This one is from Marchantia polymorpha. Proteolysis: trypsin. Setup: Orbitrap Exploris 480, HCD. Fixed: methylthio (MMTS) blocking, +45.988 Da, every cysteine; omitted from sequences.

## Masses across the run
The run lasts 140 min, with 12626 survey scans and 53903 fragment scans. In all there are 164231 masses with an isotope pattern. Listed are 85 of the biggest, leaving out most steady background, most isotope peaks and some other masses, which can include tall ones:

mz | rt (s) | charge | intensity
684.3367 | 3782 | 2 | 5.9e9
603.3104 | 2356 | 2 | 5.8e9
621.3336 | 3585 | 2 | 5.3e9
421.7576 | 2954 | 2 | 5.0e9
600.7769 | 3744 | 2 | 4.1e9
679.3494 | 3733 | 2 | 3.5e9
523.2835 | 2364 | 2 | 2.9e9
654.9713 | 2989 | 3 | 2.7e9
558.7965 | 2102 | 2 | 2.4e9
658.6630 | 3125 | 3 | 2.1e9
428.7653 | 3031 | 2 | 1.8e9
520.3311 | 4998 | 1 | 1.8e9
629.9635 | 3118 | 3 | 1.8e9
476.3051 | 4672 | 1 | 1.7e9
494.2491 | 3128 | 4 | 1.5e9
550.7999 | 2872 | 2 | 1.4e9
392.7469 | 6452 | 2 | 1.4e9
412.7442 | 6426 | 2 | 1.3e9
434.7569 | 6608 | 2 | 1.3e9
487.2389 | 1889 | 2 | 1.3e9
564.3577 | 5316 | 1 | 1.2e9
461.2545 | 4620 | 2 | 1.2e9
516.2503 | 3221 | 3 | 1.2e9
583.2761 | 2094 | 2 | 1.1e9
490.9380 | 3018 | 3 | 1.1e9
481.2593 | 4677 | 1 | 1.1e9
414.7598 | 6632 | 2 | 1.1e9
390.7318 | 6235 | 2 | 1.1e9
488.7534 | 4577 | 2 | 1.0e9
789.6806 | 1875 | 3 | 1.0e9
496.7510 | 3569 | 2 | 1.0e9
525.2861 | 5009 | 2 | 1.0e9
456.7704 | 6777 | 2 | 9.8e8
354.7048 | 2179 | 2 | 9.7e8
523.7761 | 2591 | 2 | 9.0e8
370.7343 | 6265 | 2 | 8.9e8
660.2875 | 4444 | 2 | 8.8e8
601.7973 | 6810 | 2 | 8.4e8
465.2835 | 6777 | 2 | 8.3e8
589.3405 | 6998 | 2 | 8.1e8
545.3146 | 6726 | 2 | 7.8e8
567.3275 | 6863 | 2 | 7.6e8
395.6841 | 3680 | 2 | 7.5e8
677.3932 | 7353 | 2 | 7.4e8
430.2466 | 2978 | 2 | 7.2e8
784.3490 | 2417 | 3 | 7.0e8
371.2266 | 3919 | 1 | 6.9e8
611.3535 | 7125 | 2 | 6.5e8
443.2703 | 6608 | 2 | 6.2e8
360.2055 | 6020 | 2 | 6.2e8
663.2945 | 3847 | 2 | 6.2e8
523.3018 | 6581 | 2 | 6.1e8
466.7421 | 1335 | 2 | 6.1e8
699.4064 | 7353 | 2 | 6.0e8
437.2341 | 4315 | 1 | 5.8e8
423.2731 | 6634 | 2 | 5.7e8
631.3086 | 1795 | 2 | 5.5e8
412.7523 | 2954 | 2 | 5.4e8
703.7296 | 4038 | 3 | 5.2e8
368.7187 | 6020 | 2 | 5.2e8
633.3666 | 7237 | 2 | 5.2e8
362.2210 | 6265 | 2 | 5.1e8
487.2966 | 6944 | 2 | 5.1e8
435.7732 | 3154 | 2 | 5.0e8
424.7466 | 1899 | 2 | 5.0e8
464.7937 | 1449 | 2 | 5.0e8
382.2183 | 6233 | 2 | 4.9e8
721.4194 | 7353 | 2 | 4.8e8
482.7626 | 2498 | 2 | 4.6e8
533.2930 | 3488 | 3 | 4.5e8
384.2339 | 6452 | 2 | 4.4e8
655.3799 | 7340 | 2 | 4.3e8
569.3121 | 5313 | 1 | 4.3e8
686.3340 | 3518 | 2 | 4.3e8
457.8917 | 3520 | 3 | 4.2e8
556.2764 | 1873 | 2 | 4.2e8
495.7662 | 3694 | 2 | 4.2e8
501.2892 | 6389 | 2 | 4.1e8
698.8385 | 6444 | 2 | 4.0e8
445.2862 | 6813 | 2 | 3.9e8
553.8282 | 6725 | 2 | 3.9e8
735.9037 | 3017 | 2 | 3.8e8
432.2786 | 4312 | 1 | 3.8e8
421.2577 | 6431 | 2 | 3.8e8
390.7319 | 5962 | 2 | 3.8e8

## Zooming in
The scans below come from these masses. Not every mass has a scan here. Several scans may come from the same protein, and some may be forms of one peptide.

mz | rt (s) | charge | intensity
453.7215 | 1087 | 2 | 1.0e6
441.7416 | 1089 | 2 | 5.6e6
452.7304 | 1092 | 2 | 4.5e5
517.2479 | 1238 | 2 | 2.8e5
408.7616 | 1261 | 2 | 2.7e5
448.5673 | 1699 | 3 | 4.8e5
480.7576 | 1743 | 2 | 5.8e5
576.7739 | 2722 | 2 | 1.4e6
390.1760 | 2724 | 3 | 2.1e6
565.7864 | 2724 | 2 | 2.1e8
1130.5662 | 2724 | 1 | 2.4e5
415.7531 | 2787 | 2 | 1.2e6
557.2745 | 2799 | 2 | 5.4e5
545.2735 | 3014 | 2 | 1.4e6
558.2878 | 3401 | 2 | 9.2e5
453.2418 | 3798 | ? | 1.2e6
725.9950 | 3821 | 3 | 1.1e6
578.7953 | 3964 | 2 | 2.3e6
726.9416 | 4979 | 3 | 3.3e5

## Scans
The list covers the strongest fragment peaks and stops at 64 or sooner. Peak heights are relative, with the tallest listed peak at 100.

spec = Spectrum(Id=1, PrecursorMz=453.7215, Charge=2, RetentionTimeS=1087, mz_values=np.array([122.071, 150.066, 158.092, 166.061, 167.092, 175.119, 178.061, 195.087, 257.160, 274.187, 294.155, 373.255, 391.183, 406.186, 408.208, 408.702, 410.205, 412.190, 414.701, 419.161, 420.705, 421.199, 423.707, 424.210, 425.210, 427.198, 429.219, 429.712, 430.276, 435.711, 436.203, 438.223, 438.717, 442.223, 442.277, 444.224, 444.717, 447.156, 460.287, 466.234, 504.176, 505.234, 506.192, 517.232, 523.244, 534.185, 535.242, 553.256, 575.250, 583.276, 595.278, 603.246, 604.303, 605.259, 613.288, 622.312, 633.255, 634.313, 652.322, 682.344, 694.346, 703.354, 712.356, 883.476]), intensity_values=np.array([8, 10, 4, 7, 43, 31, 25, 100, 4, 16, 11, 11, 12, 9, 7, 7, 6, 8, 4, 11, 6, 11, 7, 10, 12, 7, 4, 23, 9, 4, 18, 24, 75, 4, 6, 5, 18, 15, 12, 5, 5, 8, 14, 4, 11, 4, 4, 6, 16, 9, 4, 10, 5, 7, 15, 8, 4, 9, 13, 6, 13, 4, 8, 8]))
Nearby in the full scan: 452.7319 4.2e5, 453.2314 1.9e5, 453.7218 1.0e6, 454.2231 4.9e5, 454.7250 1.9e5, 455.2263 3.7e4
ID: GHVESVVR + an aluminium ion in place of three protons (+23.958 Da) (site open) (90%)
Protein: Plasma membrane ATPase (Mp_4g02970, A0AAF6B5Q0)
Labelled peaks: y1-NH3 (158.092), a2 (167.092), y1 (175.119), b2 (195.087), y2-NH3 (257.160), y2 (274.187), b3 (294.155), y3 (373.255), a4 (419.161), y7++ (425.210), y4-H2O (442.277), p-H2O++ (444.717), b4 (447.156), y4 (460.287), a5 (506.192), b5 (534.185), y5-H2O (595.278), a6 (605.259), y5 (613.288), b6 (633.255), y6-H2O (694.346), y6 (712.356)

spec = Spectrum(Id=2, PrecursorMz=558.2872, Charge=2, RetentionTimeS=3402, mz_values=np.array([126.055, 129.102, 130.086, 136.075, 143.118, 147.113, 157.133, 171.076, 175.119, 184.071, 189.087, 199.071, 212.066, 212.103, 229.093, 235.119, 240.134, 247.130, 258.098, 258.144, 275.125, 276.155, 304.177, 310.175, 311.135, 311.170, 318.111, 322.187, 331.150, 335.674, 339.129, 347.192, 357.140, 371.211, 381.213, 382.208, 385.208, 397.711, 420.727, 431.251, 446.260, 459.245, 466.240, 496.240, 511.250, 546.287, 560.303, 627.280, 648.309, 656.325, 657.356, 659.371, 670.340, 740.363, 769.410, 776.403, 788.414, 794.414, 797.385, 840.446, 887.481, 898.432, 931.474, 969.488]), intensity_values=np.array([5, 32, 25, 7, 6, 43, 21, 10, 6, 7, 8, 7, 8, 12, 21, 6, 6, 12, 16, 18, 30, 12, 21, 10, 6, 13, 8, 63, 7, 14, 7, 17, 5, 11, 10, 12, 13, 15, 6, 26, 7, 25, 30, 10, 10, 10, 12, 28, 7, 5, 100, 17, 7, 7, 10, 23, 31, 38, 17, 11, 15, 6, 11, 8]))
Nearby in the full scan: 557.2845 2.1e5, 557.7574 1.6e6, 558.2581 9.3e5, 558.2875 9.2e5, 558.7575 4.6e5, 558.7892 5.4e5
ID: NNVELLEER (90%)
Protein: GRIP domain-containing protein (Mp_6g07280, A0AAF6BPG4)
Labelled peaks: y1 (175.119), b2-NH3 (212.066), b2 (229.093), b3-NH3 (311.135), y4 (546.287), y5 (659.371), y6 (788.414), y7 (887.481)

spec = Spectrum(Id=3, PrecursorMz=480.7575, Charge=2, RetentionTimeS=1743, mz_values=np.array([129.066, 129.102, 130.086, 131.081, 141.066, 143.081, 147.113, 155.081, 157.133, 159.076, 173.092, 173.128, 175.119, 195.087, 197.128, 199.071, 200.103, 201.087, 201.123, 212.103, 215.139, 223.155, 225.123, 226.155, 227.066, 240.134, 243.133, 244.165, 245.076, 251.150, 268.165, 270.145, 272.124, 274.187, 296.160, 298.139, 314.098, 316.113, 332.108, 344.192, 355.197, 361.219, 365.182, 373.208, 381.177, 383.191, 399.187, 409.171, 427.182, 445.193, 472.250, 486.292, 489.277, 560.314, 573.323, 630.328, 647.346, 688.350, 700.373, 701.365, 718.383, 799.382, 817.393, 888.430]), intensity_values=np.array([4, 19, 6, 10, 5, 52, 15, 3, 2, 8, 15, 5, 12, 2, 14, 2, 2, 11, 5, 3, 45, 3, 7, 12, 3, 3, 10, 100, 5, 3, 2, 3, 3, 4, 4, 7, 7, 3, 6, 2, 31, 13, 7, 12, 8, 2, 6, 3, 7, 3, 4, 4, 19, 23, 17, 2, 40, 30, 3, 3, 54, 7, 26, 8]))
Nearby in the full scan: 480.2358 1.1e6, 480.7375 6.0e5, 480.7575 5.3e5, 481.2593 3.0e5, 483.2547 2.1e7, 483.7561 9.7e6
ID: ELASAQSVR (99%)
Protein: GRIP domain-containing protein (Mp_6g07280, A0AAF6BPG4)
Labelled peaks: y1 (175.119), a2 (215.139), b2-H2O (225.123), b2 (243.133), y2 (274.187), b3-H2O (296.160), y3-NH3 (344.192), y3 (361.219), b4-H2O (383.191), p-NH3++ (472.250), y4 (489.277), y5 (560.314), y6 (647.346), y7-H2O (700.373), y7 (718.383)
Another precursor seems to contribute: AAEDSIEPK (2+), giving b2 (143.081), y1 (147.113), y2 (244.165), b3 (272.124), y3 (373.208), y4 (486.292), y5 (573.323), y6 (688.350), y7 (817.393), y8 (888.430)

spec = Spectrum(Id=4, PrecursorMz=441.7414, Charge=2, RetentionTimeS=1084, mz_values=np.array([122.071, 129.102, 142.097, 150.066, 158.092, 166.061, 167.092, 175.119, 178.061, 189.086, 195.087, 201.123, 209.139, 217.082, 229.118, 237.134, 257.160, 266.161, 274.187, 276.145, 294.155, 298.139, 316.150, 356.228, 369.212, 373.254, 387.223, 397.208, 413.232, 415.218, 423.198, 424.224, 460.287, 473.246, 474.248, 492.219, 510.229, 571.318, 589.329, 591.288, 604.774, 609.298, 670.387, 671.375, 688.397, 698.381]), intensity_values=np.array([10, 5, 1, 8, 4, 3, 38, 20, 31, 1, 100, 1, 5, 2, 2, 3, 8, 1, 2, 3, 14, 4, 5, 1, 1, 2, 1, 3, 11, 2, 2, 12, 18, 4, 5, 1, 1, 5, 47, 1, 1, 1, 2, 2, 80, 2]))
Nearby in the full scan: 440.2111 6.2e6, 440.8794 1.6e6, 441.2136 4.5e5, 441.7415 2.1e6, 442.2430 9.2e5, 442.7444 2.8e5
Against scan 1, this peptide measures about 23.96 Da lighter. Shared peaks include that scan's b2, b3, y1, y2, y3 and y4. Moved by the same mass: that scan's b4 to 423.198, b5 to 510.229, b6 to 609.298, y5 to 589.329, y6 to 688.397.
ID: GHVESVVR (99%)
Protein: Plasma membrane ATPase (Mp_4g02970, A0AAF6B5Q0)
Labelled peaks: y1-NH3 (158.092), a2 (167.092), y1 (175.119), internal ES-CO (189.086), b2 (195.087), internal VE-CO (201.123), internal HV-CO (209.139), internal ES (217.082), internal VE (229.118), internal HV (237.134), y2-NH3 (257.160), a3 (266.161), y2 (274.187), b3-H2O (276.145), b3 (294.155), internal VES-H2O (298.139), internal VES (316.150), y3-NH3 (356.228), y3 (373.254), y7++ (413.232), internal VESV (415.218), b4 (423.198), y4 (460.287), b5-H2O (492.219), b5 (510.229), y5-H2O (571.318), y5 (589.329), b6-H2O (591.288), b6 (609.298), y6-H2O (670.387), y6-NH3 (671.375), y6 (688.397)

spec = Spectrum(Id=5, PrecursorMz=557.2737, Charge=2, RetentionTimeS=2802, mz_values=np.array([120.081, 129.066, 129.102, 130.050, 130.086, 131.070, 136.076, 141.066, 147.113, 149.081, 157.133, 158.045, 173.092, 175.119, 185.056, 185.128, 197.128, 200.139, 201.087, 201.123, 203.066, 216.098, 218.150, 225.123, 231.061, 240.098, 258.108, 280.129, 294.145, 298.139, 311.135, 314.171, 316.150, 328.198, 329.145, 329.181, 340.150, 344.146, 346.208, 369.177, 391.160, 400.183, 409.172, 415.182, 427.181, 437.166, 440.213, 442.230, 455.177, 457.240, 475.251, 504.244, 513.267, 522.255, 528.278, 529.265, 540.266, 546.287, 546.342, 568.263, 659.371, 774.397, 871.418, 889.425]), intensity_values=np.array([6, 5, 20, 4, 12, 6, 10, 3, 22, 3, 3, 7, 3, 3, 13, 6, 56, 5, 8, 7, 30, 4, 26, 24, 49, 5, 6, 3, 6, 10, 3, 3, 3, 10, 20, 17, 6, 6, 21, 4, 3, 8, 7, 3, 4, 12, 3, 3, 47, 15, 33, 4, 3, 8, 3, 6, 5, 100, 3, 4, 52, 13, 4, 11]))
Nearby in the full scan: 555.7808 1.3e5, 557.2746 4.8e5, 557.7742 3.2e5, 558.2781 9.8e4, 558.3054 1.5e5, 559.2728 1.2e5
ID: ELN[Ammonia-loss]DIAEQAK (75%); else anything else (25%)
Protein: Plasma membrane ATPase (Mp_4g02970, A0AAF6B5Q0), if the peptide is right
Labelled peaks: y1-H2O (129.102), y1-NH3 (130.086), y1 (147.113), internal IA-CO (157.133), internal AE-CO (173.092), internal IA (185.128), y2-H2O (200.139), internal AE (201.087), y2-NH3 (201.123), y2 (218.150), b2-H2O (225.123), internal EQ-H2O (240.098), internal EQ (258.108), internal AEQ-H2O (311.135), internal IAE (314.171), y3-H2O (328.198), internal AEQ (329.145), y3-NH3 (329.181), b3 (340.150), y3 (346.208), internal AEQA (400.183), a4 (427.181), b4-H2O (437.166), internal IAEQ (442.230), b4 (455.177), y4-H2O (457.240), y4 (475.251), y5-H2O (528.278), y5-NH3 (529.265), a5 (540.266), y5 (546.287), b5 (568.263), y6 (659.371), y7 (774.397), y8 (871.418)

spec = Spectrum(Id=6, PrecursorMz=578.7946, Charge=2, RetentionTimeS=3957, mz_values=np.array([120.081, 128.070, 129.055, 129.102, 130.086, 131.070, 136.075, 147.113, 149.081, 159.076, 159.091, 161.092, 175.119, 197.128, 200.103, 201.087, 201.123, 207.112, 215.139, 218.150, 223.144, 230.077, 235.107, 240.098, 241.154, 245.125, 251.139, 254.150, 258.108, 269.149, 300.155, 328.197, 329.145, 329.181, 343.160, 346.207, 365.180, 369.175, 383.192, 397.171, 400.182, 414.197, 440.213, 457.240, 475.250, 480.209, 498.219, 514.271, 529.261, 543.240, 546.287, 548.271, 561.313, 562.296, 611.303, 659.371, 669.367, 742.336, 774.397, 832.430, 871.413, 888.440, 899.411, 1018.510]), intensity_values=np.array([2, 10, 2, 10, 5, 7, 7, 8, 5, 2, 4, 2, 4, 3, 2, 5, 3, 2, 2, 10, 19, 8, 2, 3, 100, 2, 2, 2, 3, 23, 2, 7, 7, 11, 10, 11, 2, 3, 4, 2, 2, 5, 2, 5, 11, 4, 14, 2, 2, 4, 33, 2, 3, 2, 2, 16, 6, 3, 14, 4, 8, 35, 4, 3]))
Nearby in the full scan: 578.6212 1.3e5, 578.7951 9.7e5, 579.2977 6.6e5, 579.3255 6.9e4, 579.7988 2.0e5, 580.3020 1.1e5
ID: [Delta:H(2)C(2)]-ELNDIAEQAK (85%); else anything else (15%)
Protein: Plasma membrane ATPase (Mp_4g02970, A0AAF6B5Q0)
Labelled peaks: a1 (128.070), y1-H2O (129.102), y1-NH3 (130.086), y1 (147.113), internal QA (200.103), internal AE (201.087), y2-NH3 (201.123), y2 (218.150), internal ND (230.077), internal EQ-H2O (240.098), a2 (241.154), b2-H2O (251.139), internal EQ (258.108), b2 (269.149), internal DIA (300.155), y3-H2O (328.197), internal AEQ (329.145), y3-NH3 (329.181), internal LND (343.160), y3 (346.207), b3-H2O (365.180), b3 (383.192), internal AEQA (400.182), internal NDIA (414.197), y4-H2O (457.240), y4 (475.250), b4-H2O (480.209), b4 (498.219), y5-NH3 (529.261), y5 (546.287), b5 (611.303), y6 (659.371), y7 (774.397), y8-NH3 (871.413), y8 (888.440)

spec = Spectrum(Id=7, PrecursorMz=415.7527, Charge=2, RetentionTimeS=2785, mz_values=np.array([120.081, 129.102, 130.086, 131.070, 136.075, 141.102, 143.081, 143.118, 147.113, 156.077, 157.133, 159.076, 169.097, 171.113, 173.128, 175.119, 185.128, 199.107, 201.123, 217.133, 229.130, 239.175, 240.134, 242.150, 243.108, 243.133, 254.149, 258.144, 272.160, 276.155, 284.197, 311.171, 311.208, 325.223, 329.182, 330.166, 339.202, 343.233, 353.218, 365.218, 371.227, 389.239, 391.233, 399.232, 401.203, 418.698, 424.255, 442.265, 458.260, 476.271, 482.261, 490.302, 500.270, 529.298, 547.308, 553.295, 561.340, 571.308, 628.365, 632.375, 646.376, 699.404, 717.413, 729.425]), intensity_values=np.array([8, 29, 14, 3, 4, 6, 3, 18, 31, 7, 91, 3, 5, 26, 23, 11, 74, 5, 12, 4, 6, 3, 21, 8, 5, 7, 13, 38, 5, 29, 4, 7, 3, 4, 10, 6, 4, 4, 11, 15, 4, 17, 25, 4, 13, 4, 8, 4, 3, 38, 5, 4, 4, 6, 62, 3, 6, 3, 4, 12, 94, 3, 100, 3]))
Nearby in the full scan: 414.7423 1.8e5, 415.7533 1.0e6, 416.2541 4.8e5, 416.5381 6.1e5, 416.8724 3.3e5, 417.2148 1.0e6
ID: IAVASLEK (99%)
Protein: GRIP domain-containing protein (Mp_6g07280, A0AAF6BPG4)
Labelled peaks: y1-H2O (129.102), y1-NH3 (130.086), internal AV-CO (143.118), y1 (147.113), a2 (157.133), internal AS (159.076), internal AV (171.113), internal SL-CO (173.128), b2 (185.128), internal SL (201.123), internal AVA (242.150), internal LE (243.133), internal ASL-H2O (254.149), y2-H2O (258.144), internal ASL (272.160), y2 (276.155), b3 (284.197), internal AVAS (329.182), internal SLE (330.166), y3-H2O (371.227), y3 (389.239), internal ASLE (401.203), b5-H2O (424.255), b5 (442.265), y4-H2O (458.260), y4 (476.271), y5-H2O (529.298), y5 (547.308), y6-H2O (628.365), y6 (646.376), y7-H2O (699.404), y7 (717.413)

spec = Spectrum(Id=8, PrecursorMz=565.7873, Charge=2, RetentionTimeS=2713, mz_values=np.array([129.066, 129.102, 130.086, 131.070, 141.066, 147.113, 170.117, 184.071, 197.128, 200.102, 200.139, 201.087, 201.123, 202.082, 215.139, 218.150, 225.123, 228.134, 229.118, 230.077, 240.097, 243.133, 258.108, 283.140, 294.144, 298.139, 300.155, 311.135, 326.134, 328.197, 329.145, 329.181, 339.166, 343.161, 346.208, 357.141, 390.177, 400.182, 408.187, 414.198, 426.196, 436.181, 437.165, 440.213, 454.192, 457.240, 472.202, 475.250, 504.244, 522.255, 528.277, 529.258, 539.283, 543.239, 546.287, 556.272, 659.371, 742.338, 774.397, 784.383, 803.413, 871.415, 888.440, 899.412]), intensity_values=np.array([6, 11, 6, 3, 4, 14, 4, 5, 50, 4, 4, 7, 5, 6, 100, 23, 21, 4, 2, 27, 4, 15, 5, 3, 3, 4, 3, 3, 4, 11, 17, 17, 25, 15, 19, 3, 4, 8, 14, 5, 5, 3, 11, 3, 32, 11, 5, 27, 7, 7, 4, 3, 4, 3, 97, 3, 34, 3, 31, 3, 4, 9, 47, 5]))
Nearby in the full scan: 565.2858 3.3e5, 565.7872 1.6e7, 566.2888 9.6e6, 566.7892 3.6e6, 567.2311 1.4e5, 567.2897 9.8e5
Against scan 6, the neutral mass is about 26.01 Da lighter. Recurring here: that scan's y1, y2, y3, y4, y5, y6, y7 and y8. Moved by the same mass: that scan's b2 to 243.133, b4 to 472.202.
ID: ELNDIAEQAK (99%)
Protein: Plasma membrane ATPase (Mp_4g02970, A0AAF6B5Q0)
Labelled peaks: y1-H2O (129.102), y1-NH3 (130.086), y1 (147.113), internal QA (200.102), y2-H2O (200.139), internal AE (201.087), y2-NH3 (201.123), internal ND-CO (202.082), a2 (215.139), y2 (218.150), b2-H2O (225.123), internal LN (228.134), internal DI (229.118), internal ND (230.077), internal EQ-H2O (240.097), b2 (243.133), internal EQ (258.108), internal DIA (300.155), internal AEQ-H2O (311.135), y3-H2O (328.197), internal AEQ (329.145), a3 (329.181), b3-H2O (339.166), internal LND (343.161), y3 (346.208), internal AEQA (400.182), internal NDIA (414.198), b4-H2O (454.192), y4-H2O (457.240), b4 (472.202), y4 (475.250), y5-H2O (528.277), y5-NH3 (529.258), y5 (546.287), y6 (659.371), y7 (774.397), y8-NH3 (871.415), y8 (888.440)

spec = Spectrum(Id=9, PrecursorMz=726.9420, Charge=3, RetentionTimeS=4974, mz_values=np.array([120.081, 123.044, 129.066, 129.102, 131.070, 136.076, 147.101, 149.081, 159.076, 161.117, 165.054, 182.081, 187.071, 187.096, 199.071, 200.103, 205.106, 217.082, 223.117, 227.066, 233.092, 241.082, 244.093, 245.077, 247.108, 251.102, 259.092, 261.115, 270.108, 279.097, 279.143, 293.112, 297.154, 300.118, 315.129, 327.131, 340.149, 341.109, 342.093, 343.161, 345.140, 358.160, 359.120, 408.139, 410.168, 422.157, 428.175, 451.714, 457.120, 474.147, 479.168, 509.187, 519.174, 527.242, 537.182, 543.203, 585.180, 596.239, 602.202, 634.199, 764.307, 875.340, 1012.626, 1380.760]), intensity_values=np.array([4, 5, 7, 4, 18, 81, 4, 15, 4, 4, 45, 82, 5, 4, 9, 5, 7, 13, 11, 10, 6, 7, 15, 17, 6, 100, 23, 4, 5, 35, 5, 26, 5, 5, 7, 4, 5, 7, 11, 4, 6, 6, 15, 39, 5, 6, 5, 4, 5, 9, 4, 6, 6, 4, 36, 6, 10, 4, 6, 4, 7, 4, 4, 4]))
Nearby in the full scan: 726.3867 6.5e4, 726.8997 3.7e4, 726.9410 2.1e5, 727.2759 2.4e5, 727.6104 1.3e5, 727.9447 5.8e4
ID: unassigned

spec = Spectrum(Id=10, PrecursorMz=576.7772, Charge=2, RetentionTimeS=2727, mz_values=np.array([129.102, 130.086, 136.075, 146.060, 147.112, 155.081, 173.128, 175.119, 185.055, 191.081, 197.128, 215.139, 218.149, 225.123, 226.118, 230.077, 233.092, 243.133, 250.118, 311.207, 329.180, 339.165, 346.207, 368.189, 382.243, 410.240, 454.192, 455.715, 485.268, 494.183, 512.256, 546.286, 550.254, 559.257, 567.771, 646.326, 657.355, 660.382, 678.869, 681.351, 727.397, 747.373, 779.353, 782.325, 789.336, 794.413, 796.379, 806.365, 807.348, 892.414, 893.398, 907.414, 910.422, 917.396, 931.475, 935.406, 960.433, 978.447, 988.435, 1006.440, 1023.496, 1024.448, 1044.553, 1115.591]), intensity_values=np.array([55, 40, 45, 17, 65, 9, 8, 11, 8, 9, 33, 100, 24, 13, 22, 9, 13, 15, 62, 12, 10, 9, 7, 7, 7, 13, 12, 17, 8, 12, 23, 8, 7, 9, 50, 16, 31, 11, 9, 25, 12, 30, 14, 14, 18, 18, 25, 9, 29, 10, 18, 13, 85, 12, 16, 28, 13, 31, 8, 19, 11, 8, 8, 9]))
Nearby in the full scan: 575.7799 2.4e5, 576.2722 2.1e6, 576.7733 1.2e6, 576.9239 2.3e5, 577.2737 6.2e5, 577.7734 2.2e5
Compared with scan 8, the neutral mass is about 21.98 Da heavier. Shared peaks include scan 8's b2, y1, y2, y3 and y5. Shifted by that mass: scan 8's b4 to 494.183, y7 to 796.379, y8 to 910.422.
ID: ELNDIAEQAK with a sodium ion in place of a proton (+21.982 Da); the site is not settled (90%)
Protein: Plasma membrane ATPase (Mp_4g02970, A0AAF6B5Q0)
Labelled peaks: y1-H2O (129.102), y1-NH3 (130.086), y1 (147.112), a2 (215.139), y2 (218.149), b2-H2O (225.123), b2 (243.133), a3 (329.180), b3-H2O (339.165), y3 (346.207), y8++ (455.715), b4 (494.183), y9++ (512.256), y5 (546.286), p-H2O++ (567.771), y7-NH3 (779.353), b7-H2O (789.336), y7 (796.379), b7 (807.348), y8-H2O (892.414), y8-NH3 (893.398), a8 (907.414), y8 (910.422), b8-H2O (917.396), b8 (935.406), a9 (978.447), b9-H2O (988.435), b9 (1006.440), y9 (1023.496)

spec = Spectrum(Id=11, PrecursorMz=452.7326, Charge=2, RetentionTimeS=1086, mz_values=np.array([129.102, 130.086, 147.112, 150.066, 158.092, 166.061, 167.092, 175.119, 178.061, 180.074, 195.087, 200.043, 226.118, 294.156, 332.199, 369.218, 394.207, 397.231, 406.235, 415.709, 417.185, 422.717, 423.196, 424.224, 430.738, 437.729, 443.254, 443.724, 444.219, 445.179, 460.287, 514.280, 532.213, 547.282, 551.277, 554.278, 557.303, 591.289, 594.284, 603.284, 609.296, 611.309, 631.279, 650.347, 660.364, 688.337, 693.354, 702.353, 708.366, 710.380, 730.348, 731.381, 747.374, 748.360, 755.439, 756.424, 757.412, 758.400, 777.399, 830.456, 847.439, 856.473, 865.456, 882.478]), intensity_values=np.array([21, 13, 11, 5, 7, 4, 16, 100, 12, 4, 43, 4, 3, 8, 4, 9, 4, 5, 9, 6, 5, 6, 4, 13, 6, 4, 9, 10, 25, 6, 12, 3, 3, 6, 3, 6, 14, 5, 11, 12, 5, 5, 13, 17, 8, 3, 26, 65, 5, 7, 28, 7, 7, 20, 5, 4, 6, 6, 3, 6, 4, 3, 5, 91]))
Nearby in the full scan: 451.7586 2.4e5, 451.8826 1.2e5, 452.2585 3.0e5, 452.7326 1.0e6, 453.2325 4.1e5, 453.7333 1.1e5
Compared with scan 4, this peptide measures about 21.98 Da heavier. The peaks in common include scan 4's b2, b3, y1 and y4. Moved by the same mass: scan 4's b4 to 445.179, b5 to 532.213, b6 to 631.279, y5 to 611.309, y6 to 710.380.
ID: GHVESVVR plus a sodium ion in place of a proton (+21.982 Da), site not determined (90%)
Protein: Plasma membrane ATPase (Mp_4g02970, A0AAF6B5Q0)
Labelled peaks: y1-NH3 (158.092), a2 (167.092), y1 (175.119), b2 (195.087), b3 (294.156), y7-NH3++ (415.709), a4 (417.185), y7++ (424.224), p-H2O++ (443.724), p-NH3++ (444.219), b4 (445.179), y4 (460.287), b5 (532.213), y5-NH3 (594.284), a6 (603.284), y5 (611.309), b6 (631.279), y6-NH3 (693.354), a7 (702.353), y6 (710.380), b7 (730.348), y7 (847.439)

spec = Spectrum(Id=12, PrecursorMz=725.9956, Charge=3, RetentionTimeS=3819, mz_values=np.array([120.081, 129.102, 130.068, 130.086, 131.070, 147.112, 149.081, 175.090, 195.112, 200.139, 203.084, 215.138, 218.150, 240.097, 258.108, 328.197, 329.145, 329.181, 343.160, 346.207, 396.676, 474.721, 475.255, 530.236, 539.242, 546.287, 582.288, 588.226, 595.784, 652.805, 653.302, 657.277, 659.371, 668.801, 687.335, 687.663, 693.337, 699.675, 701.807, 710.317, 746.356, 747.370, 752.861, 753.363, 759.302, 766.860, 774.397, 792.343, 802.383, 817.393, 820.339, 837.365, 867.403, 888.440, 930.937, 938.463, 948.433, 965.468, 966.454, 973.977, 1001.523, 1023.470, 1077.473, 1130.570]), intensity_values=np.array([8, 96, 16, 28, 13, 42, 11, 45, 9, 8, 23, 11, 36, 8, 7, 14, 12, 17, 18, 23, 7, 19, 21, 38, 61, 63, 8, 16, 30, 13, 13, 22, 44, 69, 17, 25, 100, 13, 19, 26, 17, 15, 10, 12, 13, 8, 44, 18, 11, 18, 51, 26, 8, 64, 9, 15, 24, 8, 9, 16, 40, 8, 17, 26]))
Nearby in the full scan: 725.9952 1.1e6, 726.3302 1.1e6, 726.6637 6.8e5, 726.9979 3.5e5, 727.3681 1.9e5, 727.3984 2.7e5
Against scan 8, this peptide measures about 1045.40 Da heavier. Recurring here: scan 8's y1, y2, y3, y4, y5, y6, y7 and y8.
ID: MAGDRGS[Phospho]YKELNDIAEQAK (95%)
Protein: Plasma membrane ATPase (Mp_4g02970, A0AAF6B5Q0)
Labelled peaks: y1-H2O (129.102), y1-NH3 (130.086), y1 (147.112), a2 (175.090), y2-H2O (200.139), b2 (203.084), y2 (218.150), internal EQ-H2O (240.097), internal EQ (258.108), y3-H2O (328.197), b7-H3PO4++ (329.145), y3-NH3 (329.181), internal LND (343.160), y3 (346.207), b9-H3PO4++ (474.721), y4 (475.255), b10-H3PO4++ (539.242), y5 (546.287), b10++ (588.226), b11-H3PO4++ (595.784), b12-H3PO4++ (652.805), b12-H3PO4++ isotope (653.302), b7-H3PO4 (657.277), y6 (659.371), p-H3PO4+++ (693.337), b13-H3PO4++ (710.317), b13++ (759.302), b14-H3PO4++ (766.860), y7 (774.397), b15-H3PO4++ (802.383), b8-H3PO4 (820.339), y8 (888.440), b17-H3PO4++ (930.937), y17-H3PO4++ (938.463), b9-H3PO4 (948.433), b18-H3PO4++ (966.454), y18-H3PO4++ (973.977), y9 (1001.523), b10-H3PO4 (1077.473), y10 (1130.570)

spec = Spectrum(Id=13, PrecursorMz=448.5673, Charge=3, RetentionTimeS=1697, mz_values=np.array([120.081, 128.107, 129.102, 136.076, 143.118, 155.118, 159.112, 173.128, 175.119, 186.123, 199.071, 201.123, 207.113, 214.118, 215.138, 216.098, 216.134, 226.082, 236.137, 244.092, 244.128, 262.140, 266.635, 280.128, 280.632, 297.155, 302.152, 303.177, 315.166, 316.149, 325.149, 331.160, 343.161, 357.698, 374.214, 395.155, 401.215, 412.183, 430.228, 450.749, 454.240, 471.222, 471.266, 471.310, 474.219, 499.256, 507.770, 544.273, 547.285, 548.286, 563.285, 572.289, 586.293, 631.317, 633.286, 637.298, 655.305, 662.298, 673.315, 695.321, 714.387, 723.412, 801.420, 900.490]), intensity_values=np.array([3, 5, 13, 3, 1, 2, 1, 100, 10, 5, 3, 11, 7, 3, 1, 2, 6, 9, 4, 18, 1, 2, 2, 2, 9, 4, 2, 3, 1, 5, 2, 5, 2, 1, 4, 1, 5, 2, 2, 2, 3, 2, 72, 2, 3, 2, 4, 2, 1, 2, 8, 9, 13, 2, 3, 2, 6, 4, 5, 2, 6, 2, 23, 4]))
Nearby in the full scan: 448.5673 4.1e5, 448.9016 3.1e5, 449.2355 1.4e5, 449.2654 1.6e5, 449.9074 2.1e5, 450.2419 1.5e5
ID: SIENVSKDPAQR (99%)
Protein: GRIP domain-containing protein (Mp_6g07280, A0AAF6BPG4)
Labelled peaks: a2 (173.128), y1 (175.119), internal NV-CO (186.123), b2 (201.123), internal NV (214.118), internal EN-CO (216.098), internal SK (216.134), internal EN-H2O (226.082), y4++ (236.137), internal EN (244.092), internal KD (244.128), internal PAQ (297.155), y2 (303.177), internal ENV-H2O (325.149), internal SKD (331.160), internal ENV (343.161), y6++ (357.698), y3 (374.214), y7++ (401.215), internal DPAQ (412.183), internal VSKD (430.228), y8++ (450.749), y4-NH3 (454.240), y4 (471.266), y9-NH3++ (499.256), y9++ (507.770), y10-H2O++ (563.285), y10++ (572.289), y5 (586.293), y6 (714.387), y7 (801.420), y8 (900.490)

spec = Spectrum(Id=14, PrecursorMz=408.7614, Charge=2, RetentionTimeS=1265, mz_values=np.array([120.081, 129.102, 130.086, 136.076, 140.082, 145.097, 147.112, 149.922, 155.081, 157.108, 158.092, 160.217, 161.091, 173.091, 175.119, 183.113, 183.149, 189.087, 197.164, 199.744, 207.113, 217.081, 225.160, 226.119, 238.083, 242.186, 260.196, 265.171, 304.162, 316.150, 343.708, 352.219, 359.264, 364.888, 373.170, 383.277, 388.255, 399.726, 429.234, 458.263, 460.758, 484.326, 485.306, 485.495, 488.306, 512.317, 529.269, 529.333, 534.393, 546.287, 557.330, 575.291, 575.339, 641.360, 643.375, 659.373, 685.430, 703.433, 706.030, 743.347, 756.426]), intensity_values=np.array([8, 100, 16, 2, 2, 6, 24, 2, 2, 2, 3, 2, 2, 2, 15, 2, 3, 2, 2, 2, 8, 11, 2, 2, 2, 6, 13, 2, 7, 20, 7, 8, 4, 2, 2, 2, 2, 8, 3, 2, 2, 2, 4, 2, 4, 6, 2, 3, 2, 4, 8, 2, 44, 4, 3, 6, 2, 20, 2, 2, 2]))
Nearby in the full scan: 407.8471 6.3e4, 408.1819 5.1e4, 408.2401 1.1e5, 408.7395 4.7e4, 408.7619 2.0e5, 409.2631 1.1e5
ID: LKSEVLK (98%)
Protein: GRIP domain-containing protein (Mp_6g07280, A0AAF6BPG4)
Labelled peaks: y1-H2O (129.102), y1-NH3 (130.086), y1 (147.112), b2-NH3 (225.160), b2 (242.186), y2 (260.196), internal SEV (316.150), y6-NH3++ (343.708), y6++ (352.219), y3 (359.264), internal SEVL (429.234), b4 (458.263), y4 (488.306), a5 (529.333), b5 (557.330), y5 (575.339), y6 (703.433)

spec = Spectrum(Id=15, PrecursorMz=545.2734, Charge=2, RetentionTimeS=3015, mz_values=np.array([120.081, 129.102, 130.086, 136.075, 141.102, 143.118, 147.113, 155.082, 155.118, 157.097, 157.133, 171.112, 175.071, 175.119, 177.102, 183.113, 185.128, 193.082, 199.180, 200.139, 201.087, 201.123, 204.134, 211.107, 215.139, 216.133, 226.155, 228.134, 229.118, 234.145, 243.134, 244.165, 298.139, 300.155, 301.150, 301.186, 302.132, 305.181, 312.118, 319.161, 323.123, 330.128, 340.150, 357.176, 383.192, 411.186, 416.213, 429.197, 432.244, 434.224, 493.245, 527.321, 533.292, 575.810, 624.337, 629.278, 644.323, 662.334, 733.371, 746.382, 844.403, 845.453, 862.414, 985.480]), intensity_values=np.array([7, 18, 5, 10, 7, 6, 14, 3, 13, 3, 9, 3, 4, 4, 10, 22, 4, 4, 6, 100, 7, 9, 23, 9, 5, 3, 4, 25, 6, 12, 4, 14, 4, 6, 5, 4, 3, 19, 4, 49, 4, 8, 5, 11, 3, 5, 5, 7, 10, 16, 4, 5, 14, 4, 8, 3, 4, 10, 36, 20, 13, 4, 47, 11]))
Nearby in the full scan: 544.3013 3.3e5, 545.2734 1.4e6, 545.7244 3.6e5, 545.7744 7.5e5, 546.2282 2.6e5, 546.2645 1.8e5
ID: NLEAEVEASK (99%)
Protein: GRIP domain-containing protein (Mp_6g07280, A0AAF6BPG4)
Labelled peaks: y1-H2O (129.102), y1-NH3 (130.086), y1 (147.113), a2 (200.139), internal EA (201.087), internal EV-CO (201.123), b2-NH3 (211.107), internal LE-CO (215.139), y2-H2O (216.133), b2 (228.134), internal EV (229.118), y2 (234.145), internal LE (243.134), internal AEV (300.155), y3 (305.181), internal EAE-H2O (312.118), internal EAE (330.128), b3-NH3 (340.150), b3 (357.176), b4-NH3 (411.186), y4-H2O (416.213), internal EAEV (429.197), y4 (434.224), y5 (533.292), y6-H2O (644.323), y6 (662.334), y7 (733.371), y8-H2O (844.403), y8 (862.414)

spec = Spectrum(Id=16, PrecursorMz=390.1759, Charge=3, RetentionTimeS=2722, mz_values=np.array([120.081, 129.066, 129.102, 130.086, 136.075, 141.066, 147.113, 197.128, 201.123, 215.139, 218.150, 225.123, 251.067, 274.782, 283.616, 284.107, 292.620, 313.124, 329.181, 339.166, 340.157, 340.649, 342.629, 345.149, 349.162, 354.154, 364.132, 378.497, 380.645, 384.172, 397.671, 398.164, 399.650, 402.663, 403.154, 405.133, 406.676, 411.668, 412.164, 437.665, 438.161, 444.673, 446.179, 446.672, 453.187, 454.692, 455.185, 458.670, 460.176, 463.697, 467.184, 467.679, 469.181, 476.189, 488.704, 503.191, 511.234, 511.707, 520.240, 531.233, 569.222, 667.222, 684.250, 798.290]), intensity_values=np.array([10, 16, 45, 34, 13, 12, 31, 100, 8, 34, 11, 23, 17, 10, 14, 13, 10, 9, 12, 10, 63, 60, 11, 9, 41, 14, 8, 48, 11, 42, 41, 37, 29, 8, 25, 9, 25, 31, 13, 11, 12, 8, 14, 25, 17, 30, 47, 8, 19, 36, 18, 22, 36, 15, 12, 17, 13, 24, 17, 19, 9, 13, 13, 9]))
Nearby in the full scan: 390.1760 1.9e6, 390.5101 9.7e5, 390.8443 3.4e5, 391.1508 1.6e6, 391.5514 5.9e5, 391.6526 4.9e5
ID: unknown

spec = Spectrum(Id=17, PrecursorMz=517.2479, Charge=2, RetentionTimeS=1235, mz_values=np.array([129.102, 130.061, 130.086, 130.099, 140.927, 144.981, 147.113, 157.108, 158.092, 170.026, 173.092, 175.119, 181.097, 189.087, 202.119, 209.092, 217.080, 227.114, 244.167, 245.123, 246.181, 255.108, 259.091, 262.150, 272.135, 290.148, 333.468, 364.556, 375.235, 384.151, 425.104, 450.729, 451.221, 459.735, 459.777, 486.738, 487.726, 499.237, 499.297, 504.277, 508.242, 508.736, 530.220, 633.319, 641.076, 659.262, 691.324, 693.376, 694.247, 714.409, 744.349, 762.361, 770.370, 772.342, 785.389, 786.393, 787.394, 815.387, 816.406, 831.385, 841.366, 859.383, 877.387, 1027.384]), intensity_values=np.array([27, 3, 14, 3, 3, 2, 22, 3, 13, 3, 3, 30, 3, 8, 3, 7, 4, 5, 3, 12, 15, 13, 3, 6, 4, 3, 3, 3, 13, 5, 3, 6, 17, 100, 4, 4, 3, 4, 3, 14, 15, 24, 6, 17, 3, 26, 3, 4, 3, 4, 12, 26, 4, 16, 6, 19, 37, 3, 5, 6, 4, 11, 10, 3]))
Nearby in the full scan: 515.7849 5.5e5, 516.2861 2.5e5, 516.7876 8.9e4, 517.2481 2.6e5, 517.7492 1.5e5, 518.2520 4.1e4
ID: DREEELSR (99%)
Protein: GRIP domain-containing protein (Mp_6g07280, A0AAF6BPG4)
Labelled peaks: y1-H2O (157.108), y1-NH3 (158.092), y1 (175.119), y2-NH3 (245.123), b2-NH3 (255.108), internal EE (259.091), y2 (262.150), b2 (272.135), y3 (375.235), b3-NH3 (384.151), y7-H2O++ (450.729), y7-NH3++ (451.221), y7++ (459.735), y4 (504.277), p-H2O++ (508.242), p-NH3++ (508.736), b4 (530.220), y5 (633.319), b5 (659.262), y6-H2O (744.349), y6 (762.361), b6 (772.342), a7 (831.385), b7-H2O (841.366), b7 (859.383)

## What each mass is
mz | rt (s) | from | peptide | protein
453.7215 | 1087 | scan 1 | GHVESVVR + an aluminium ion in place of three protons (+23.958 Da) (site open) | Plasma membrane ATPase (A0AAF6B5Q0)
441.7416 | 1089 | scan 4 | GHVESVVR | Plasma membrane ATPase (A0AAF6B5Q0)
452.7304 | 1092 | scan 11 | GHVESVVR, carrying a sodium ion in place of a proton (+21.982 Da) at an undetermined site | Plasma membrane ATPase (A0AAF6B5Q0)
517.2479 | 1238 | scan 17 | DREEELSR | GRIP domain-containing protein (A0AAF6BPG4)
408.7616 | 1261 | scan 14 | LKSEVLK | GRIP domain-containing protein (A0AAF6BPG4)
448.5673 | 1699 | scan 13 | SIENVSKDPAQR | GRIP domain-containing protein (A0AAF6BPG4)
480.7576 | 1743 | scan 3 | ELASAQSVR | GRIP domain-containing protein (A0AAF6BPG4)
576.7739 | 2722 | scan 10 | ELNDIAEQAK with a sodium ion in place of a proton (+21.982 Da) (unlocalised) | Plasma membrane ATPase (A0AAF6B5Q0)
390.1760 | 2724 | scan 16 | unknown | -
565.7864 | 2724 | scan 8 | ELNDIAEQAK | Plasma membrane ATPase (A0AAF6B5Q0)
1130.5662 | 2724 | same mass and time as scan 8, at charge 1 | ELNDIAEQAK | Plasma membrane ATPase (A0AAF6B5Q0)
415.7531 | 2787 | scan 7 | IAVASLEK | GRIP domain-containing protein (A0AAF6BPG4)
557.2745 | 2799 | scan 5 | ELN[Ammonia-loss]DIAEQAK (uncertain) | Plasma membrane ATPase (A0AAF6B5Q0), if the peptide is right
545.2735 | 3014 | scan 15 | NLEAEVEASK | GRIP domain-containing protein (A0AAF6BPG4)
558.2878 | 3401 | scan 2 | NNVELLEER | GRIP domain-containing protein (A0AAF6BPG4)
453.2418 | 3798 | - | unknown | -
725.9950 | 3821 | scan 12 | MAGDRGS[Phospho]YKELNDIAEQAK | Plasma membrane ATPase (A0AAF6B5Q0)
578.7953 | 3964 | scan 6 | [Delta:H(2)C(2)]-ELNDIAEQAK | Plasma membrane ATPase (A0AAF6B5Q0)
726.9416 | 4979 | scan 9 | unknown | -

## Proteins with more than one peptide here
- Scans 1, 4, 6, 8, 10, 11 and 12: 3 peptides of Plasma membrane ATPase (Mp_4g02970, A0AAF6B5Q0). These scans cover residues 898-916 and 932-939 of its 954 residues. Scan 5 may belong here too.
- Scans 2, 3, 7, 13, 14, 15 and 17: 7 peptides of GRIP domain-containing protein (Mp_6g07280, A0AAF6BPG4). These scans cover residues 94-101, 140-149, 177-185, 212-218, 323-339 and 353-364 of its 848 residues.